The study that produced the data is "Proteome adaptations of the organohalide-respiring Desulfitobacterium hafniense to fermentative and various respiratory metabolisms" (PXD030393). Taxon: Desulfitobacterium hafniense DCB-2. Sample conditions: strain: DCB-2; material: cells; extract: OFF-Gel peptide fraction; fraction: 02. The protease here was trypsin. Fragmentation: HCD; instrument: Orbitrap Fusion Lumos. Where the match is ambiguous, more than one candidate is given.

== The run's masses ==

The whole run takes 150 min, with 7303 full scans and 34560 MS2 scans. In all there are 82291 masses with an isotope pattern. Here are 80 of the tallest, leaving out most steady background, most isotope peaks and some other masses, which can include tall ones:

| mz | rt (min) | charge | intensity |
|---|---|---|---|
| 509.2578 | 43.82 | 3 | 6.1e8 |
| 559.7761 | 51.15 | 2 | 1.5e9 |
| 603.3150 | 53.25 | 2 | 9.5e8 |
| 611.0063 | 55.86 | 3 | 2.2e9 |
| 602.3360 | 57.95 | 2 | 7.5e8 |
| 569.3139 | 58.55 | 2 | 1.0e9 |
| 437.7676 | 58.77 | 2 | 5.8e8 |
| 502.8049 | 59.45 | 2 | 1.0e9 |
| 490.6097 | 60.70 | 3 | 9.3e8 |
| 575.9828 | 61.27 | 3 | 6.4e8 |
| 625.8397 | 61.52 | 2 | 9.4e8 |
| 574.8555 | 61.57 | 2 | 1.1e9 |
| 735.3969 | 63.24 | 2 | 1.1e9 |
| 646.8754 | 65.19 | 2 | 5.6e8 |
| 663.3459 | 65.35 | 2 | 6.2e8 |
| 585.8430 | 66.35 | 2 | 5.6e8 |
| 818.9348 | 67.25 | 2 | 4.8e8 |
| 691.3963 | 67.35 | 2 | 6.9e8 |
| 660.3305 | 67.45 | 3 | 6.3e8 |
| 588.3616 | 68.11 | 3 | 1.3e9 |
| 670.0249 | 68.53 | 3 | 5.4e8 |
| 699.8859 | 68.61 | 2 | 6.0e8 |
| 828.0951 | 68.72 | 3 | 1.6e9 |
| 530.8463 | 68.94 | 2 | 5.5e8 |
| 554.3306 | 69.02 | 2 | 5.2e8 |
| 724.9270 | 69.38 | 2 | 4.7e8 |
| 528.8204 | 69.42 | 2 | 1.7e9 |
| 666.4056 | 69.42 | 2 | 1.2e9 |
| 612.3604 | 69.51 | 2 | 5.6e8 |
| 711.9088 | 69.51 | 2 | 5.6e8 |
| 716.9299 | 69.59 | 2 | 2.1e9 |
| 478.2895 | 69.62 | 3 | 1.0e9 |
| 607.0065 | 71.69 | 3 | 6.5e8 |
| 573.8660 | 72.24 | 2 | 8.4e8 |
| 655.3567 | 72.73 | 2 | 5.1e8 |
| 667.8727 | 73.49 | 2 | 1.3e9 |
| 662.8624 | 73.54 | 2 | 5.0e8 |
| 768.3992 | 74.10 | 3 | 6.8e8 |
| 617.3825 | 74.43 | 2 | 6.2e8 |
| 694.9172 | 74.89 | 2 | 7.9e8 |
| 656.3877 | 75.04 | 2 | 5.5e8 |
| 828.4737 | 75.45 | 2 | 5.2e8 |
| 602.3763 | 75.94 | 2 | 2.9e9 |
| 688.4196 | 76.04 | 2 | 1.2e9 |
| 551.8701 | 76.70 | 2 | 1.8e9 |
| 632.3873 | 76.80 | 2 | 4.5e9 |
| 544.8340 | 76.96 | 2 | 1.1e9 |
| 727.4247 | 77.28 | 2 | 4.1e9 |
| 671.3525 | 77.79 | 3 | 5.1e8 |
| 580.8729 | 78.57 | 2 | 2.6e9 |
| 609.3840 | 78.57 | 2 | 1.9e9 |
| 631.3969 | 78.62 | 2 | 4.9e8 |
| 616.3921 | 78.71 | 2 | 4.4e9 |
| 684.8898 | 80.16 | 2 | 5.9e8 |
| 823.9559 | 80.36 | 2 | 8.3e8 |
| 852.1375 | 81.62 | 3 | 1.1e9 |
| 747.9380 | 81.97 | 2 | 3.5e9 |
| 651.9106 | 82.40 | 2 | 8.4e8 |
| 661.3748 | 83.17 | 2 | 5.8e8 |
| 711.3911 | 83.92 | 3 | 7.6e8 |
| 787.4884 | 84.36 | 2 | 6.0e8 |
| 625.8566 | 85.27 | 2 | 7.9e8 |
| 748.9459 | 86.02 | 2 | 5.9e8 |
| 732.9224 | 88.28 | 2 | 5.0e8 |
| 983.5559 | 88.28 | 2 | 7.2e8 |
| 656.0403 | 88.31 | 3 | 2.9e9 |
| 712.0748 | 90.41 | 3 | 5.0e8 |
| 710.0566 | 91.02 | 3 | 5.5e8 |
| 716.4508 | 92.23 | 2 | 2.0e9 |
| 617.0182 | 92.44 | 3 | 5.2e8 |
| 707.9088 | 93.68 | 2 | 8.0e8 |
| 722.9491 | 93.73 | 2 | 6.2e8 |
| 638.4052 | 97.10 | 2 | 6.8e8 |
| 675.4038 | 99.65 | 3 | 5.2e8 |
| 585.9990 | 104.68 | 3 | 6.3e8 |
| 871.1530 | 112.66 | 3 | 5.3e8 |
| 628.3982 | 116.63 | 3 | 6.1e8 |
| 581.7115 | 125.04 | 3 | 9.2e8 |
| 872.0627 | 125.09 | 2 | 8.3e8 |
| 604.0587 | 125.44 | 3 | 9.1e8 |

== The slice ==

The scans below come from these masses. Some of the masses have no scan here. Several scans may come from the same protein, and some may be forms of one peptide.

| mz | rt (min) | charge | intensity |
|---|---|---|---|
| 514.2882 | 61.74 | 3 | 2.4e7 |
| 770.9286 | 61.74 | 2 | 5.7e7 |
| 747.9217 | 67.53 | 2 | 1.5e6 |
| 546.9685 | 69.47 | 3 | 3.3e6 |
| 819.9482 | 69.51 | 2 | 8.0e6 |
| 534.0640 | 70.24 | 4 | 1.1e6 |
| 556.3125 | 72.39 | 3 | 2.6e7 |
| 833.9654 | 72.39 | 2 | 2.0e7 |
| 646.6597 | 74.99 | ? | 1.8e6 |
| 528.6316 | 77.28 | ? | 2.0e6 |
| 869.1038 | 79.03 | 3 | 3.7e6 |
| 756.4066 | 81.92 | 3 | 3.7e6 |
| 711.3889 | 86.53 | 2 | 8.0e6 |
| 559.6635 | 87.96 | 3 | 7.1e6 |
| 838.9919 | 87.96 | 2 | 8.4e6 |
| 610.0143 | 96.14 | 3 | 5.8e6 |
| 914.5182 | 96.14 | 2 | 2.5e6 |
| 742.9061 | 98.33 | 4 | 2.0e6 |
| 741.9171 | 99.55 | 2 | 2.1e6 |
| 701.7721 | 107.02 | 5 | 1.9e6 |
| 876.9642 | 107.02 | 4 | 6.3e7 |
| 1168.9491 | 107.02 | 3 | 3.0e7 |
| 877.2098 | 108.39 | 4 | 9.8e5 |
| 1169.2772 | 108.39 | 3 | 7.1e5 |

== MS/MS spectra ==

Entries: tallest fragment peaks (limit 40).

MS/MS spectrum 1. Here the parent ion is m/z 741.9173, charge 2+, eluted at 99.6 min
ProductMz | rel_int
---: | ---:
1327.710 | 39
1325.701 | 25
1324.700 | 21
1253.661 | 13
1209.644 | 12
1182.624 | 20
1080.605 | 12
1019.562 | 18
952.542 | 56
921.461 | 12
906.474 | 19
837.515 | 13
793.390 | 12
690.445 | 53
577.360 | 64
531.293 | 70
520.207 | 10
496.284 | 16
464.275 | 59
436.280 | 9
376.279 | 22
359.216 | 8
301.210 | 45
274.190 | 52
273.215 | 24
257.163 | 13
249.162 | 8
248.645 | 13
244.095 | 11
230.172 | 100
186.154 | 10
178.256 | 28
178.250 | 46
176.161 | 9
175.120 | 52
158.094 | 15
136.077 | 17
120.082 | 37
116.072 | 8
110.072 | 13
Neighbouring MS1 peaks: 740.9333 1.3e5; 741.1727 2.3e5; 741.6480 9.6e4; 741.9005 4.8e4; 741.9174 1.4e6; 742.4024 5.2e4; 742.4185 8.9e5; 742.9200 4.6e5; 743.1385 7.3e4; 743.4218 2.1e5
Fragment matches:
- immonium F, 120.082
- immonium Y, 136.077
- y1-NH3+, 158.094
- y1+, 175.120
- whole tag, 230.172
- internal-DQ, 244.095
- y2-NH3+, 257.163
- a1+, 273.215
- y2+, 274.190
- b1+, 301.210
- a2+, 436.280
- b2+, 464.275
- internal-FDQE, 520.207
- y4+, 531.293
- b3+, 577.360
- b4+, 690.445
- y6+, 793.390
- b5+, 837.515
- y7+, 906.474
- b6+, 952.542
- y8+, 1019.562
- b7+, 1080.605
- y9+, 1182.624
- b8+, 1209.644
Suggested sequence: [TMT6plex]-AYLLFDQEVR
Estimated confidence: 99%

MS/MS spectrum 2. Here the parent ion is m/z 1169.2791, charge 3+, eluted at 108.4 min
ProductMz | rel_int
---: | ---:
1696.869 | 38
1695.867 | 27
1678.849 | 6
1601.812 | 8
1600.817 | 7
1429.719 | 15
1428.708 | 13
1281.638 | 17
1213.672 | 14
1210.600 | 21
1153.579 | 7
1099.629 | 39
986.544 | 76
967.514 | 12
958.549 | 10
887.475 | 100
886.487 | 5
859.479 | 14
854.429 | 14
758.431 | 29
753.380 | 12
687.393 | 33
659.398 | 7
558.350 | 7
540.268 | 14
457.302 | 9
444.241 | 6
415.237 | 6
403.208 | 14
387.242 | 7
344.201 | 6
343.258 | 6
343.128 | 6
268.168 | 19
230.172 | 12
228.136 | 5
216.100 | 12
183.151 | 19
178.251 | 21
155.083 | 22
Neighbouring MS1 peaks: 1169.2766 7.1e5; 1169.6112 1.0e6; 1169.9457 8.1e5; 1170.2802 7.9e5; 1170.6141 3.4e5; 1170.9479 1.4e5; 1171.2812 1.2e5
Fragment matches:
- internal-PG, 155.083
- internal-NT, 216.100
- internal-LN, 228.136
- whole tag, 230.172
- internal-IPG, 268.168
- b1+, 343.258
- y4+, 403.208
- internal-PGLF, 415.237
- b2+, 457.302
- y5+, 540.268
- b3+, 558.350
- a4+, 659.398
- b4+, 687.393
- y8+, 753.380
- b5+, 758.431
- y9+, 854.429
- a6+, 859.479
- b6+, 887.475
- a7+, 958.549
- y10+, 967.514
- b7+, 986.544
- b8+, 1099.629
- y12+, 1153.579
- y13+, 1210.600
- b9+, 1213.672
- y14+, 1281.638
- y15+, 1428.708
- y15+ iso1, 1429.719
- b13+, 1600.817
- b13+ iso1, 1601.812
- y18-NH3+, 1678.849
- y18+, 1695.867
- y18+ iso1, 1696.869
Suggested sequence: [TMT6plex]-INTEAQ[Deamidated]VLNTDGNPIPGLFAGGEITGGVHGGNR
Estimated confidence: 99%

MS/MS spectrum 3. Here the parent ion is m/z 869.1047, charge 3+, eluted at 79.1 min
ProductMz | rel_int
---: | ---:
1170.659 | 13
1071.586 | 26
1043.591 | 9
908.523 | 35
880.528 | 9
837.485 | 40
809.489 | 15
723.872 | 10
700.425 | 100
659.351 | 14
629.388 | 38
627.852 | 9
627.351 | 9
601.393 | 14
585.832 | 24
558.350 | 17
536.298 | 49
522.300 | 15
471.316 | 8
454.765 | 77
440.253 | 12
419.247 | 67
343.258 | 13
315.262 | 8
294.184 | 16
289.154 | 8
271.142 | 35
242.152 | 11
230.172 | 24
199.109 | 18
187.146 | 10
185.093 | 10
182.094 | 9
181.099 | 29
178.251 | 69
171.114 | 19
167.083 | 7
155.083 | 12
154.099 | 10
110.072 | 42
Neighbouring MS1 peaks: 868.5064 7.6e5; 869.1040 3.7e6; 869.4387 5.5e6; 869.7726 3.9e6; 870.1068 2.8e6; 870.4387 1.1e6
Fragment matches:
- immonium H, 110.072
- internal-PT-CO, 171.114
- internal-PT-H2O, 181.099
- internal-PT, 199.109
- whole tag, 230.172
- internal-IQ, 242.152
- y3-H2O+, 271.142
- y3+, 289.154
- a1+, 315.262
- b1+, 343.258
- b7++, 419.247
- internal-PTIQ, 440.253
- b8++, 454.765
- b3+, 471.316
- b9++, 536.298
- b4+, 558.350
- b10++, 585.832
- a5+, 601.393
- b5+, 629.388
- b11++, 659.351
- b6+, 700.425
- b12++, 723.872
- a7+, 809.489
- b7+, 837.485
- a8+, 880.528
- b8+, 908.523
- a9+, 1043.591
- b9+, 1071.586
- b10+, 1170.659
Suggested sequence: [TMT6plex]-IAGSAAHAYVM[Oxidation]ENGGTTEPTIQAA
Estimated confidence: 99%

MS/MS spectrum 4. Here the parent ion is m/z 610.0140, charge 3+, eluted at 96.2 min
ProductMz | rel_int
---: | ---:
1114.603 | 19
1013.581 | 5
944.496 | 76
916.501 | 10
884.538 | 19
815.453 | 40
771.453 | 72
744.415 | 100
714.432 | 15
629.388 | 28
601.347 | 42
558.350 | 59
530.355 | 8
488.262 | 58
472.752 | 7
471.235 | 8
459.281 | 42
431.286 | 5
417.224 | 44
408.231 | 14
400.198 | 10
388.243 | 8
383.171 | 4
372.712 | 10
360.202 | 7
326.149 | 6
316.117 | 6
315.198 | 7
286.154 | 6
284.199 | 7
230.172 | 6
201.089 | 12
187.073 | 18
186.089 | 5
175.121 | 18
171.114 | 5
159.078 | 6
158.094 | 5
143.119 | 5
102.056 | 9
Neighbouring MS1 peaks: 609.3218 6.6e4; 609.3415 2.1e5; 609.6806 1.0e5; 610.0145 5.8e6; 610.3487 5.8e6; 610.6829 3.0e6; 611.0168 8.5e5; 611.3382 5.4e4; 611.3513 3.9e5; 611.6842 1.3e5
Fragment matches:
- immonium E, 102.056
- internal-AV-CO, 143.119
- y1-NH3+, 158.094
- internal-AD-CO, 159.078
- internal-AV, 171.114
- y1+, 175.121
- internal-GQ, 186.089
- internal-AD, 187.073
- internal-AE, 201.089
- whole tag, 230.172
- internal-LGL, 284.199
- y2-NH3+, 286.154
- internal-DAE, 316.117
- y3+, 360.202
- b2+, 388.243
- y4-NH3+, 400.198
- y4+, 417.224
- a3+, 431.286
- b3+, 459.281
- y5-NH3+, 471.235
- y5+, 488.262
- a4+, 530.355
- b4+, 558.350
- y6+, 601.347
- b5+, 629.388
- y7+, 714.432
- b6+, 744.415
- y8+, 771.453
- b7+, 815.453
- y9+, 884.538
- a8+, 916.501
- b8+, 944.496
- y10+, 1013.581
- b10+, 1114.603
Suggested sequence: [TMT6plex]-GTAVADAELGLLAGGQR
Estimated confidence: 99%

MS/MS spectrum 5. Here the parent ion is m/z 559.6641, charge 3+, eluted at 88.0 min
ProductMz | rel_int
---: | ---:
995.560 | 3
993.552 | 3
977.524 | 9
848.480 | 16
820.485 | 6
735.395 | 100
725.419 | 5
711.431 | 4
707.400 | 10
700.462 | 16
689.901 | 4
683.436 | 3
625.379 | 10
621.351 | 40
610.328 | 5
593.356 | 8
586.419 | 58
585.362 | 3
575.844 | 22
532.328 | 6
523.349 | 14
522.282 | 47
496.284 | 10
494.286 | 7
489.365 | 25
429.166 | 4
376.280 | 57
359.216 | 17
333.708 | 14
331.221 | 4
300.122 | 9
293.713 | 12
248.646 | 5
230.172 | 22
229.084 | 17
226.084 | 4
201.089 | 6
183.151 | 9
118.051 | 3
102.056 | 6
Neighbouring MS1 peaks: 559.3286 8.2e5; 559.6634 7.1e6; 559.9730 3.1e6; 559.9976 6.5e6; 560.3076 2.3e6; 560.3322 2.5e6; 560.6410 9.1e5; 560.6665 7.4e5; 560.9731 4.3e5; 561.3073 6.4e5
Fragment matches:
- immonium E, 102.056
- whole tag, 230.172
- y3++, 293.713
- a1+, 331.221
- b1+, 359.216
- y1+, 376.280
- y2+, 489.365
- a2+, 494.286
- b2+, 522.282
- y3+, 586.419
- a3+, 593.356
- b3+, 621.351
- y4-NH3+, 683.436
- y4+, 700.462
- a4+, 707.400
- b4+, 735.395
- a5+, 820.485
- b5+, 848.480
- b6+, 977.524
Suggested sequence: [TMT6plex]-EYVNIENPIK[TMT6plex]
Estimated confidence: 99%

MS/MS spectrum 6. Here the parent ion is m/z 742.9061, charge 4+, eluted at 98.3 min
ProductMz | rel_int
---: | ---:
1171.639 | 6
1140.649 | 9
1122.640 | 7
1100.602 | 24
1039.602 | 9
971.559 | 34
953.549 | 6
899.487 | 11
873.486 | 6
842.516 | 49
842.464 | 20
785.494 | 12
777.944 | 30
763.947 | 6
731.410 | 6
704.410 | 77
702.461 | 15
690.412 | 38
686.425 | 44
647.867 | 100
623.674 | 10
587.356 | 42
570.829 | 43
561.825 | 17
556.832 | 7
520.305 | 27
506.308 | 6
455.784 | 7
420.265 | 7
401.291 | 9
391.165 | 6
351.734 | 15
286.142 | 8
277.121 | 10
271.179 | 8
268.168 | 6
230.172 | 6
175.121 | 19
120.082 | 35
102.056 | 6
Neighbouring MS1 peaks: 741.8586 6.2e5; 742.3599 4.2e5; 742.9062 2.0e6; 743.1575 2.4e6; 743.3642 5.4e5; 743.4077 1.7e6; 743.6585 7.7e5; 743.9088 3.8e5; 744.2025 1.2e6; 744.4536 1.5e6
Fragment matches:
- immonium E, 102.056
- immonium F, 120.082
- y1+, 175.121
- whole tag, 230.172
- internal-PGI, 268.168
- y2-NH3+, 271.179
- internal-FE, 277.121
- internal-EGV, 286.142
- b2++, 351.734
- internal-FEN, 391.165
- y3+, 401.291
- b3++, 420.265
- b4++, 455.784
- b5++, 520.305
- b6-H2O++, 561.825
- b6++, 570.829
- y5+, 587.356
- b13+++, 623.674
- b8++, 647.867
- y6+, 686.425
- b2+, 702.461
- b9++, 704.410
- b10++, 777.944
- y7+, 785.494
- b11++, 842.464
- y8+, 842.516
- b12++, 899.487
- y9-H2O+, 953.549
- y9+, 971.559
- b5+, 1039.602
- y10+, 1100.602
- b6-H2O+, 1122.640
- b6+, 1140.649
- y11+, 1171.639
Suggested sequence: [TMT6plex]-K[TMT6plex]DHAETPGIFENAEEGVVGEIIR
Estimated confidence: 99%

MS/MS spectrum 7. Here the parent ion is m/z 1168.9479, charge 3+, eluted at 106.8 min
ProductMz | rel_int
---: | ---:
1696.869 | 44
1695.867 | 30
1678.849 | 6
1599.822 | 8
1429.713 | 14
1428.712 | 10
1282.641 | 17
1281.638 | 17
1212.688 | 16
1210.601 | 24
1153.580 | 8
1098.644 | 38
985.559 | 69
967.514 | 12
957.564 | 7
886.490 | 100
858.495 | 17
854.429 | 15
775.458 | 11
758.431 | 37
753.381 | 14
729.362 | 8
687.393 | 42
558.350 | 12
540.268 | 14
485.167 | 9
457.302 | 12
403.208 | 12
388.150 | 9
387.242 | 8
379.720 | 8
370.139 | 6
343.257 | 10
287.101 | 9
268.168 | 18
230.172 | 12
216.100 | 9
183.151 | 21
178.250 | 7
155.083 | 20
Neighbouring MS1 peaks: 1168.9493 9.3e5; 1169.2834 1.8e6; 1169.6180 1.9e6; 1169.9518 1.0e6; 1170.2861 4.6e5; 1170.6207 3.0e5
Against scan 2, this peptide measures about 0.99 Da lighter. The peaks in common include scan 2's y8+, y9+, y10+, y12+, y13+, y14+, y15+ and y18+. Shifted by that mass: scan 2's b6+ to 886.490, b7+ to 985.559, b8+ to 1098.644, b9+ to 1212.688, b13+ to 1599.822.
Fragment matches:
- internal-PG, 155.083
- internal-NT, 216.100
- whole tag, 230.172
- internal-IPG, 268.168
- internal-DGN, 287.101
- b1+, 343.257
- internal-NTDG, 388.150
- y4+, 403.208
- b2+, 457.302
- y5+, 540.268
- b3+, 558.350
- b4+, 687.393
- y8+, 753.381
- b5+, 758.431
- y9+, 854.429
- a6+, 858.495
- b6+, 886.490
- a7+, 957.564
- y10+, 967.514
- b7+, 985.559
- b8+, 1098.644
- y12+, 1153.580
- y13+, 1210.601
- b9+, 1212.688
- y14+, 1281.638
- y14+ iso1, 1282.641
- y15+, 1428.712
- y15+ iso1, 1429.713
- b13+, 1599.822
- y18+, 1695.867
- b14+, 1696.869
Suggested sequence: [TMT6plex]-INTEAQVLNTDGNPIPGLFAGGEITGGVHGGNR
Estimated confidence: 99%

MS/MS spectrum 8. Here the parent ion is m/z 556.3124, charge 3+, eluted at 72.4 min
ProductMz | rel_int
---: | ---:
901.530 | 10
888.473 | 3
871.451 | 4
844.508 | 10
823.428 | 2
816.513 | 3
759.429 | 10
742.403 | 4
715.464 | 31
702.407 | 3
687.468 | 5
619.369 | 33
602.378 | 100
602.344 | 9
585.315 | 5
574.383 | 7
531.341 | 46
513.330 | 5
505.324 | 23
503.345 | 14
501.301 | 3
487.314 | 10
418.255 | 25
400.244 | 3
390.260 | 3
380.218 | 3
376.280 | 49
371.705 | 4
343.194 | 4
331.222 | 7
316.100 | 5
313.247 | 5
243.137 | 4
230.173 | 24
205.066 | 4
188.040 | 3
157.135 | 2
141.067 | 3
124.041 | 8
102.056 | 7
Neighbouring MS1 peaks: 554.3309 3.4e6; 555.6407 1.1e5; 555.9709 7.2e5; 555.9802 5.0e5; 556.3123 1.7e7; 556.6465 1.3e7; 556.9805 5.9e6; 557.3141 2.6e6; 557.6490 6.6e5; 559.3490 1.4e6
Fragment matches:
- immonium E, 102.056
- internal-GM[Oxidation], 205.066
- whole tag, 230.173
- internal-LE, 243.137
- b1+, 331.222
- y1+, 376.280
- a2+, 390.260
- b2-H2O+, 400.244
- b2+, 418.255
- y2-H2O+, 487.314
- a3+, 503.345
- y2+, 505.324
- b3-H2O+, 513.330
- b3+, 531.341
- a4+, 574.383
- y3-NH3+, 602.344
- b4+, 602.378
- y3+, 619.369
- a5+, 687.468
- y4-CH4SO+, 702.407
- b5+, 715.464
- y5-CH4SO+, 759.429
- a6+, 816.513
- y5+, 823.428
- b6+, 844.508
- y6-CH4SO+, 888.473
- b7+, 901.530
Suggested sequence: [TMT6plex]-TSIALEGM[Oxidation]NEK[TMT6plex]
Estimated confidence: 99%

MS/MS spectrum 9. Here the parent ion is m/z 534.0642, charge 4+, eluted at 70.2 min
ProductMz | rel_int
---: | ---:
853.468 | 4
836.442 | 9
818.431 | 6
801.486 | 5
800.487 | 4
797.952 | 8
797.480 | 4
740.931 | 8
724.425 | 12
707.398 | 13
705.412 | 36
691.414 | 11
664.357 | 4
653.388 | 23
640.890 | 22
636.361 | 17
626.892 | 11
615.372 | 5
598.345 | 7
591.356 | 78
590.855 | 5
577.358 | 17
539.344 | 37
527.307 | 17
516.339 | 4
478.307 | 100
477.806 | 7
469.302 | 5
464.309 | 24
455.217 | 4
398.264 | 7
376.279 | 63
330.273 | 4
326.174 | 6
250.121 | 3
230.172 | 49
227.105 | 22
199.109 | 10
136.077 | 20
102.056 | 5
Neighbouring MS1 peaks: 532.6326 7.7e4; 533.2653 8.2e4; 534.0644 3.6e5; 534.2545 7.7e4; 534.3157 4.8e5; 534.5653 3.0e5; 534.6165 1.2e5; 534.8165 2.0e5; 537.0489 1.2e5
Fragment matches:
- immonium E, 102.056
- immonium Y, 136.077
- internal-PE-CO, 199.109
- internal-PE, 227.105
- whole tag, 230.172
- internal-PEV, 326.174
- y1+, 376.279
- b2+, 398.264
- internal-PEVE, 455.217
- b5-H2O++, 469.302
- b5++, 478.307
- b3+, 527.307
- y2+, 539.344
- b7++, 591.356
- b4+, 598.345
- y3-NH3+, 636.361
- b8++, 640.890
- y3+, 653.388
- b9++, 705.412
- y4-NH3+, 707.398
- y4+, 724.425
- b10++, 740.931
- b11++, 797.952
- y5-NH3+, 836.442
- y5+, 853.468
Suggested sequence: [TMT6plex]-PAEAK[TMT6plex]PEVEANYK[TMT6plex]
Estimated confidence: 99%

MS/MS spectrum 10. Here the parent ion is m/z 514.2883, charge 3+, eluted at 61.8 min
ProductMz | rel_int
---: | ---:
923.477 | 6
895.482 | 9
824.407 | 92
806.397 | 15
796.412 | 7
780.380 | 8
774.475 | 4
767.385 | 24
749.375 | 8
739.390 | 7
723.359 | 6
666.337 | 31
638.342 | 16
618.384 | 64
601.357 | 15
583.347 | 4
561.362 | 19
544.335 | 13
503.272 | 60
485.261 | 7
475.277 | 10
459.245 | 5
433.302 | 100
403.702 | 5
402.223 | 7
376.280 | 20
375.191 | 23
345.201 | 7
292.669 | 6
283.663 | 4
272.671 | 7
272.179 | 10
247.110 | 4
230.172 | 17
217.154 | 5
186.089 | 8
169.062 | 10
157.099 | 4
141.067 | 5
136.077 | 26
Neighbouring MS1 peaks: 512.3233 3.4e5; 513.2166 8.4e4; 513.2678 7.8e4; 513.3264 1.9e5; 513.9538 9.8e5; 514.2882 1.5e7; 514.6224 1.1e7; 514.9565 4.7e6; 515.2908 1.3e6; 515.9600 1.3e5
Fragment matches:
- immonium Y, 136.077
- internal-GV, 157.099
- internal-GQ, 186.089
- y2++, 217.154
- whole tag, 230.172
- y3-NH3++, 272.671
- b1+, 345.201
- y1+, 376.280
- b2+, 402.223
- y2+, 433.302
- a3+, 475.277
- b3-H2O+, 485.261
- b3+, 503.272
- y3-NH3+, 544.335
- y3+, 561.362
- y4-NH3+, 601.357
- y4+, 618.384
- a4+, 638.342
- b4+, 666.337
- a5+, 739.390
- b5-H2O+, 749.375
- b5+, 767.385
- y6+, 774.475
- a6+, 796.412
- b6-H2O+, 806.397
- b6+, 824.407
- a7+, 895.482
- b7+, 923.477
Suggested sequence: [TMT6plex]-DGTYTGVGQGK[TMT6plex]
Estimated confidence: 99%

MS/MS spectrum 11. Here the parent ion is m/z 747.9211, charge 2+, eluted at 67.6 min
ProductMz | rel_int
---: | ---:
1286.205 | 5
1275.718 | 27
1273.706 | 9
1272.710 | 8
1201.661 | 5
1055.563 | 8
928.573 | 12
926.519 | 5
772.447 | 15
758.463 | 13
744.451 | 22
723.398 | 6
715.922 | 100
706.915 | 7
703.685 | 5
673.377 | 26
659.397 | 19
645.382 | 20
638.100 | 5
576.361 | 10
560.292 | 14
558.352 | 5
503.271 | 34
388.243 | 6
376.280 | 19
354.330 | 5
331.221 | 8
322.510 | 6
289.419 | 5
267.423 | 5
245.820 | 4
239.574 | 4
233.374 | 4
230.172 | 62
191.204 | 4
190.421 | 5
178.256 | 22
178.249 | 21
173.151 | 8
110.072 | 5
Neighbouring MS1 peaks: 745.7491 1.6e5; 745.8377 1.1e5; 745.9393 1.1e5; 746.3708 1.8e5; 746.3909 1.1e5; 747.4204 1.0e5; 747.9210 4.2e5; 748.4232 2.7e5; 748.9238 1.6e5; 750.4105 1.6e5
Fragment matches:
- whole tag, 230.172
- b1+, 331.221
- y1+, 376.280
- b2+, 388.243
- b3+, 503.271
- y3-H2O+, 558.352
- b4+, 560.292
- y3+, 576.361
- a5+, 645.382
- y4-CH4SO+, 659.397
- b5+, 673.377
- prec-CH4SO++, 715.922
- y4+, 723.398
- a6+, 744.451
- y5-CH4SO+, 758.463
- b6+, 772.447
- b8-CH4SO+, 926.519
- y7-CH4SO+, 928.573
- b9-CH4SO+, 1055.563
Suggested sequence: [TMT6plex]-TGDGIVM[Oxidation]AEK[TMT6plex]
Estimated confidence: 99%

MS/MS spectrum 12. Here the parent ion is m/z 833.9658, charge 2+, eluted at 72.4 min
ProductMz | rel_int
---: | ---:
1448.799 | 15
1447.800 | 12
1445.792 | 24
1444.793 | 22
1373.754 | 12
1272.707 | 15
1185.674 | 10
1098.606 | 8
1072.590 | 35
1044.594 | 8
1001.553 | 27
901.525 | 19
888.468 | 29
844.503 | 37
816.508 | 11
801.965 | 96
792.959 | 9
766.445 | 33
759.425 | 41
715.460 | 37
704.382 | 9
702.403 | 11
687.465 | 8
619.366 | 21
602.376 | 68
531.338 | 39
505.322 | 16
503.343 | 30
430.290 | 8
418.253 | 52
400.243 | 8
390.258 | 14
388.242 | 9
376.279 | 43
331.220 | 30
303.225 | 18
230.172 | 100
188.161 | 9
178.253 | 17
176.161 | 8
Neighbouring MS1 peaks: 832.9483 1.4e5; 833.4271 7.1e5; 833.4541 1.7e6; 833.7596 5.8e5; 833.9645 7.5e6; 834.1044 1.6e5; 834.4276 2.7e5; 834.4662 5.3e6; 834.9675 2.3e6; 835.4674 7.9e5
The same neutral mass as scan 8, in a different charge state and at about the same time. Shared peaks include scan 8's b3+, b4+, b5+, b6+, b7+, y1+, y2+ and y3+.
Fragment matches:
- whole tag, 230.172
- a1+, 303.225
- b1+, 331.220
- y1+, 376.279
- a2+, 390.258
- b2-H2O+, 400.243
- b2+, 418.253
- a3+, 503.343
- y2+, 505.322
- b3+, 531.338
- b4+, 602.376
- y3+, 619.366
- a5+, 687.465
- y4-CH4SO+, 702.403
- b5+, 715.460
- y5-CH4SO+, 759.425
- prec-CH4SO++, 801.965
- a6+, 816.508
- b6+, 844.503
- y6-CH4SO+, 888.468
- b7+, 901.525
- y7-CH4SO+, 1001.553
- y8-CH4SO+, 1072.590
- b9-CH4SO+, 1098.606
- y9-CH4SO+, 1185.674
- y10-CH4SO+, 1272.707
Suggested sequence: [TMT6plex]-TSIALEGM[Oxidation]NEK[TMT6plex]
Estimated confidence: 99%

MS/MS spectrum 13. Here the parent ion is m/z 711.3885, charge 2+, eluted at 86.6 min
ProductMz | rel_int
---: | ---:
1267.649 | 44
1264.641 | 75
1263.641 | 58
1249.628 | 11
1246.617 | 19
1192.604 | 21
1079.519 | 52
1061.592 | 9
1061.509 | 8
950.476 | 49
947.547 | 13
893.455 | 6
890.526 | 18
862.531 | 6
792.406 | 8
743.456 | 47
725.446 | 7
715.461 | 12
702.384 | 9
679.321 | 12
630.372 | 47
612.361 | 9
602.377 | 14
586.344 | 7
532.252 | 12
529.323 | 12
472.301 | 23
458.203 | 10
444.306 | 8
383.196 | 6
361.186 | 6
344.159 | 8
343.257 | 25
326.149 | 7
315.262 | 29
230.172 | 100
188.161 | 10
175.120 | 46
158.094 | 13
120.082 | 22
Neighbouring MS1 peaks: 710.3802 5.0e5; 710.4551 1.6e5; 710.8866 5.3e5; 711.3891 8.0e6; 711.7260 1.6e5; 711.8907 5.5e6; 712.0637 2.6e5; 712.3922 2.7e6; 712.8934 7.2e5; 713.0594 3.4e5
Fragment matches:
- immonium F, 120.082
- y1-NH3+, 158.094
- y1+, 175.120
- whole tag, 230.172
- a1+, 315.262
- b1+, 343.257
- y3-NH3+, 344.159
- y3+, 361.186
- a2+, 444.306
- y4-NH3+, 458.203
- b2+, 472.301
- b3+, 529.323
- y5+, 532.252
- a4+, 602.377
- b4-H2O+, 612.361
- b4+, 630.372
- y6+, 679.321
- prec-H2O++, 702.384
- a5+, 715.461
- b5-H2O+, 725.446
- b5+, 743.456
- y7+, 792.406
- a6+, 862.531
- b6+, 890.526
- y8+, 893.455
- b7+, 947.547
- y9+, 950.476
- y10-H2O+, 1061.509
- b8+, 1061.592
- y10+, 1079.519
Suggested sequence: [TMT6plex]-IEGTLFGNGER
Estimated confidence: 99%

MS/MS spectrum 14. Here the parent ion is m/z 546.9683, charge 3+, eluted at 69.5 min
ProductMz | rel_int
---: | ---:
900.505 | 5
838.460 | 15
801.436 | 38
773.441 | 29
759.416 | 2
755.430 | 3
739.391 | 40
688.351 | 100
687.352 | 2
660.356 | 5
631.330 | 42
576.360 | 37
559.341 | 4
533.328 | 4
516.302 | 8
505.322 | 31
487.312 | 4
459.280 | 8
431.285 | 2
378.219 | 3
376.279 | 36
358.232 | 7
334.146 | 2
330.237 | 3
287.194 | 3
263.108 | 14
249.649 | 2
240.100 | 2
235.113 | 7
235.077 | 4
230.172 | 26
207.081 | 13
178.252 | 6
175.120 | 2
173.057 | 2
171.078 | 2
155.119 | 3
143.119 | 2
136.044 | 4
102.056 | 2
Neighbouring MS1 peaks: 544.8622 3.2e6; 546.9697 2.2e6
Fragment matches:
- immonium E, 102.056
- internal-GD, 173.057
- internal-M[Dioxidation]A-CO, 207.081
- whole tag, 230.172
- internal-M[Dioxidation]A, 235.077
- internal-VM[Dioxidation]-CO, 235.113
- internal-VM[Dioxidation], 263.108
- b1+, 287.194
- a2+, 330.237
- internal-VM[Dioxidation]A, 334.146
- b2+, 358.232
- y1+, 376.279
- a3+, 431.285
- b3+, 459.280
- y2-H2O+, 487.312
- y2+, 505.322
- b4+, 516.302
- y3+, 576.360
- b5+, 631.330
- a6+, 660.356
- b6+, 688.351
- y4+, 739.391
- a7+, 773.441
- b7+, 801.436
- y5+, 838.460
- b8+, 900.505
Suggested sequence: [TMT6plex]-GATGDGIVM[Dioxidation]AEK[TMT6plex]
Estimated confidence: 90%

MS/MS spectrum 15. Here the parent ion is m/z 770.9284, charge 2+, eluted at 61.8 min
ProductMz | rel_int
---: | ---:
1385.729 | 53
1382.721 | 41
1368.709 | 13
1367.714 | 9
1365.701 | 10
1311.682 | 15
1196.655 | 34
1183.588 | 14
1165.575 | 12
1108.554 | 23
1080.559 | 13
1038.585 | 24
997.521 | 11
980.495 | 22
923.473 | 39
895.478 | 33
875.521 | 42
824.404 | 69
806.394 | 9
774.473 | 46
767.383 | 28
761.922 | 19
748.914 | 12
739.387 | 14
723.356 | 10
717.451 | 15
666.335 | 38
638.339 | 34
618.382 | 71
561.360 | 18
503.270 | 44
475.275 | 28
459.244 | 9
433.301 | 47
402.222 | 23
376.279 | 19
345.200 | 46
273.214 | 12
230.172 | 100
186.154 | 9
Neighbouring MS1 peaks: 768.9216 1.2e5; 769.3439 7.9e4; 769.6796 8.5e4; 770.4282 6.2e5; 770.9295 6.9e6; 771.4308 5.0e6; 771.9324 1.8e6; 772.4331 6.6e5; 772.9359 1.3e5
Same neutral mass as scan 10, in a different charge state and at about the same time. The peaks in common include that scan's b5+, b6+, b7+, y1+, y2+, y3+, y4+ and y6+.
Fragment matches:
- whole tag, 230.172
- b1+, 345.200
- y1+, 376.279
- b2+, 402.222
- y2+, 433.301
- a3+, 475.275
- b3+, 503.270
- y3+, 561.360
- y4+, 618.382
- a4+, 638.339
- b4+, 666.335
- y5+, 717.451
- a5+, 739.387
- prec-H2O++, 761.922
- b5+, 767.383
- y6+, 774.473
- b6-H2O+, 806.394
- b6+, 824.404
- y7+, 875.521
- a7+, 895.478
- b7+, 923.473
- b8+, 980.495
- y8+, 1038.585
- a9+, 1080.559
- b9+, 1108.554
- b10+, 1165.575
- y10+, 1196.655
Suggested sequence: [TMT6plex]-DGTYTGVGQGK[TMT6plex]
Estimated confidence: 99%

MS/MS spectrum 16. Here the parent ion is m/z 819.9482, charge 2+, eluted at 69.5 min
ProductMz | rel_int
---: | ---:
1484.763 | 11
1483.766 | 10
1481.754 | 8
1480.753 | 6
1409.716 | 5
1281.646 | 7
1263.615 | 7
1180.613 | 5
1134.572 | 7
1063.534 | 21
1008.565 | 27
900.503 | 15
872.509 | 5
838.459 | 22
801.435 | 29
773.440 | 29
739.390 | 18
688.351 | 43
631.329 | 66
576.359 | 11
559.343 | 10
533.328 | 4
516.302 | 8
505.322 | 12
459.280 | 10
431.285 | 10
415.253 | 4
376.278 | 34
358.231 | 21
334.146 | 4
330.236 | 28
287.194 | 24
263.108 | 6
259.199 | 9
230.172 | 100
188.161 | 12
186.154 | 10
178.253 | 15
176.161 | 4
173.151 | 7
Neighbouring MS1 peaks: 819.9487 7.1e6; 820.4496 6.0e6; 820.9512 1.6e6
The same neutral mass as scan 14, in a different charge state and at about the same time. Shared peaks include that scan's b6+, b7+, b8+, y1+, y2+, y3+, y4+ and y5+.
Fragment matches:
- whole tag, 230.172
- a1+, 259.199
- internal-VM[Dioxidation], 263.108
- b1+, 287.194
- a2+, 330.236
- internal-VM[Dioxidation]A, 334.146
- b2+, 358.231
- y1+, 376.278
- a3+, 431.285
- b3+, 459.280
- y2+, 505.322
- b4+, 516.302
- y3+, 576.359
- b5+, 631.329
- b6+, 688.351
- y4+, 739.390
- a7+, 773.440
- b7+, 801.435
- y5+, 838.459
- a8+, 872.509
- b8+, 900.503
- y7+, 1008.565
- b9+, 1063.534
- b10+, 1134.572
- y9+, 1180.613
- b11+, 1263.615
Suggested sequence: [TMT6plex]-GATGDGIVM[Dioxidation]AEK[TMT6plex]
Estimated confidence: 90%

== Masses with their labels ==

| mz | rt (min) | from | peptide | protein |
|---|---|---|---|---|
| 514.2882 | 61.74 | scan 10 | [TMT6plex]-DGTYTGVGQGK[TMT6plex] | Urocanate reductase (B8FUP4) |
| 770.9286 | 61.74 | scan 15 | [TMT6plex]-DGTYTGVGQGK[TMT6plex] | Urocanate reductase (B8FUP4) |
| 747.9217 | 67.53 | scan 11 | [TMT6plex]-TGDGIVM[Oxidation]AEK[TMT6plex] | Urocanate reductase (B8FUP4) |
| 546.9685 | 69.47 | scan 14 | [TMT6plex]-GATGDGIVM[Dioxidation]AEK[TMT6plex] | Urocanate reductase (B8FUP4) |
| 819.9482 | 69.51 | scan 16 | [TMT6plex]-GATGDGIVM[Dioxidation]AEK[TMT6plex] | Urocanate reductase (B8FUP4) |
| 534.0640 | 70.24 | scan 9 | [TMT6plex]-PAEAK[TMT6plex]PEVEANYK[TMT6plex] | Urocanate reductase (B8FUP4) |
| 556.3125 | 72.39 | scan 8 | [TMT6plex]-TSIALEGM[Oxidation]NEK[TMT6plex] | Flagellar protein FliL (B8FTR0) |
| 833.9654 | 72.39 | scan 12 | [TMT6plex]-TSIALEGM[Oxidation]NEK[TMT6plex] | Flagellar protein FliL (B8FTR0) |
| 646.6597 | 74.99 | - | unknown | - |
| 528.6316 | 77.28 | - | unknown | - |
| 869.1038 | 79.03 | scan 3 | [TMT6plex]-IAGSAAHAYVM[Oxidation]ENGGTTEPTIQAA | Urocanate reductase (B8FUP4) |
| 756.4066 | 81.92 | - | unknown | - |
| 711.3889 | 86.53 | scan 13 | [TMT6plex]-IEGTLFGNGER | leuA |
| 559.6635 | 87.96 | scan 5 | [TMT6plex]-EYVNIENPIK[TMT6plex] | leuA |
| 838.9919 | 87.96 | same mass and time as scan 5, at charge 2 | [TMT6plex]-EYVNIENPIK[TMT6plex] | leuA |
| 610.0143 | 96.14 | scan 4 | [TMT6plex]-GTAVADAELGLLAGGQR | leuA |
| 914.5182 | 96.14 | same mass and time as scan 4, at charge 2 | [TMT6plex]-GTAVADAELGLLAGGQR | leuA |
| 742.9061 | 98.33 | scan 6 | [TMT6plex]-K[TMT6plex]DHAETPGIFENAEEGVVGEIIR | Urocanate reductase (B8FUP4) |
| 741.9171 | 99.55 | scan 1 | [TMT6plex]-AYLLFDQEVR | Urocanate reductase (B8FUP4) |
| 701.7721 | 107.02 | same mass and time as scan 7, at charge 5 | [TMT6plex]-INTEAQVLNTDGNPIPGLFAGGEITGGVHGGNR | Urocanate reductase (B8FUP4) |
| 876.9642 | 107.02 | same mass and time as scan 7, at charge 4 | [TMT6plex]-INTEAQVLNTDGNPIPGLFAGGEITGGVHGGNR | Urocanate reductase (B8FUP4) |
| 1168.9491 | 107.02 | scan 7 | [TMT6plex]-INTEAQVLNTDGNPIPGLFAGGEITGGVHGGNR | Urocanate reductase (B8FUP4) |
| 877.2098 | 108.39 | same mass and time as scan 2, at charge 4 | [TMT6plex]-INTEAQ[Deamidated]VLNTDGNPIPGLFAGGEITGGVHGGNR | Urocanate reductase (B8FUP4) |
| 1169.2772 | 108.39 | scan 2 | [TMT6plex]-INTEAQ[Deamidated]VLNTDGNPIPGLFAGGEITGGVHGGNR | Urocanate reductase (B8FUP4) |

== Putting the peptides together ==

- Scans 1, 2, 3, 6, 7, 9, 10, 11, 14, 15 and 16: 8 peptides of Urocanate reductase (Dhaf_4309, B8FUP4). These scans cover residues 256-267, 333-342, 428-460, 475-498, 501-524 and 545-567 of its 598 residues.
- Scans 4, 5 and 13: 3 peptides of 2-isopropylmalate synthase (leuA, Q24PE3). These scans cover residues 249-276 and 435-444 of its 557 residues.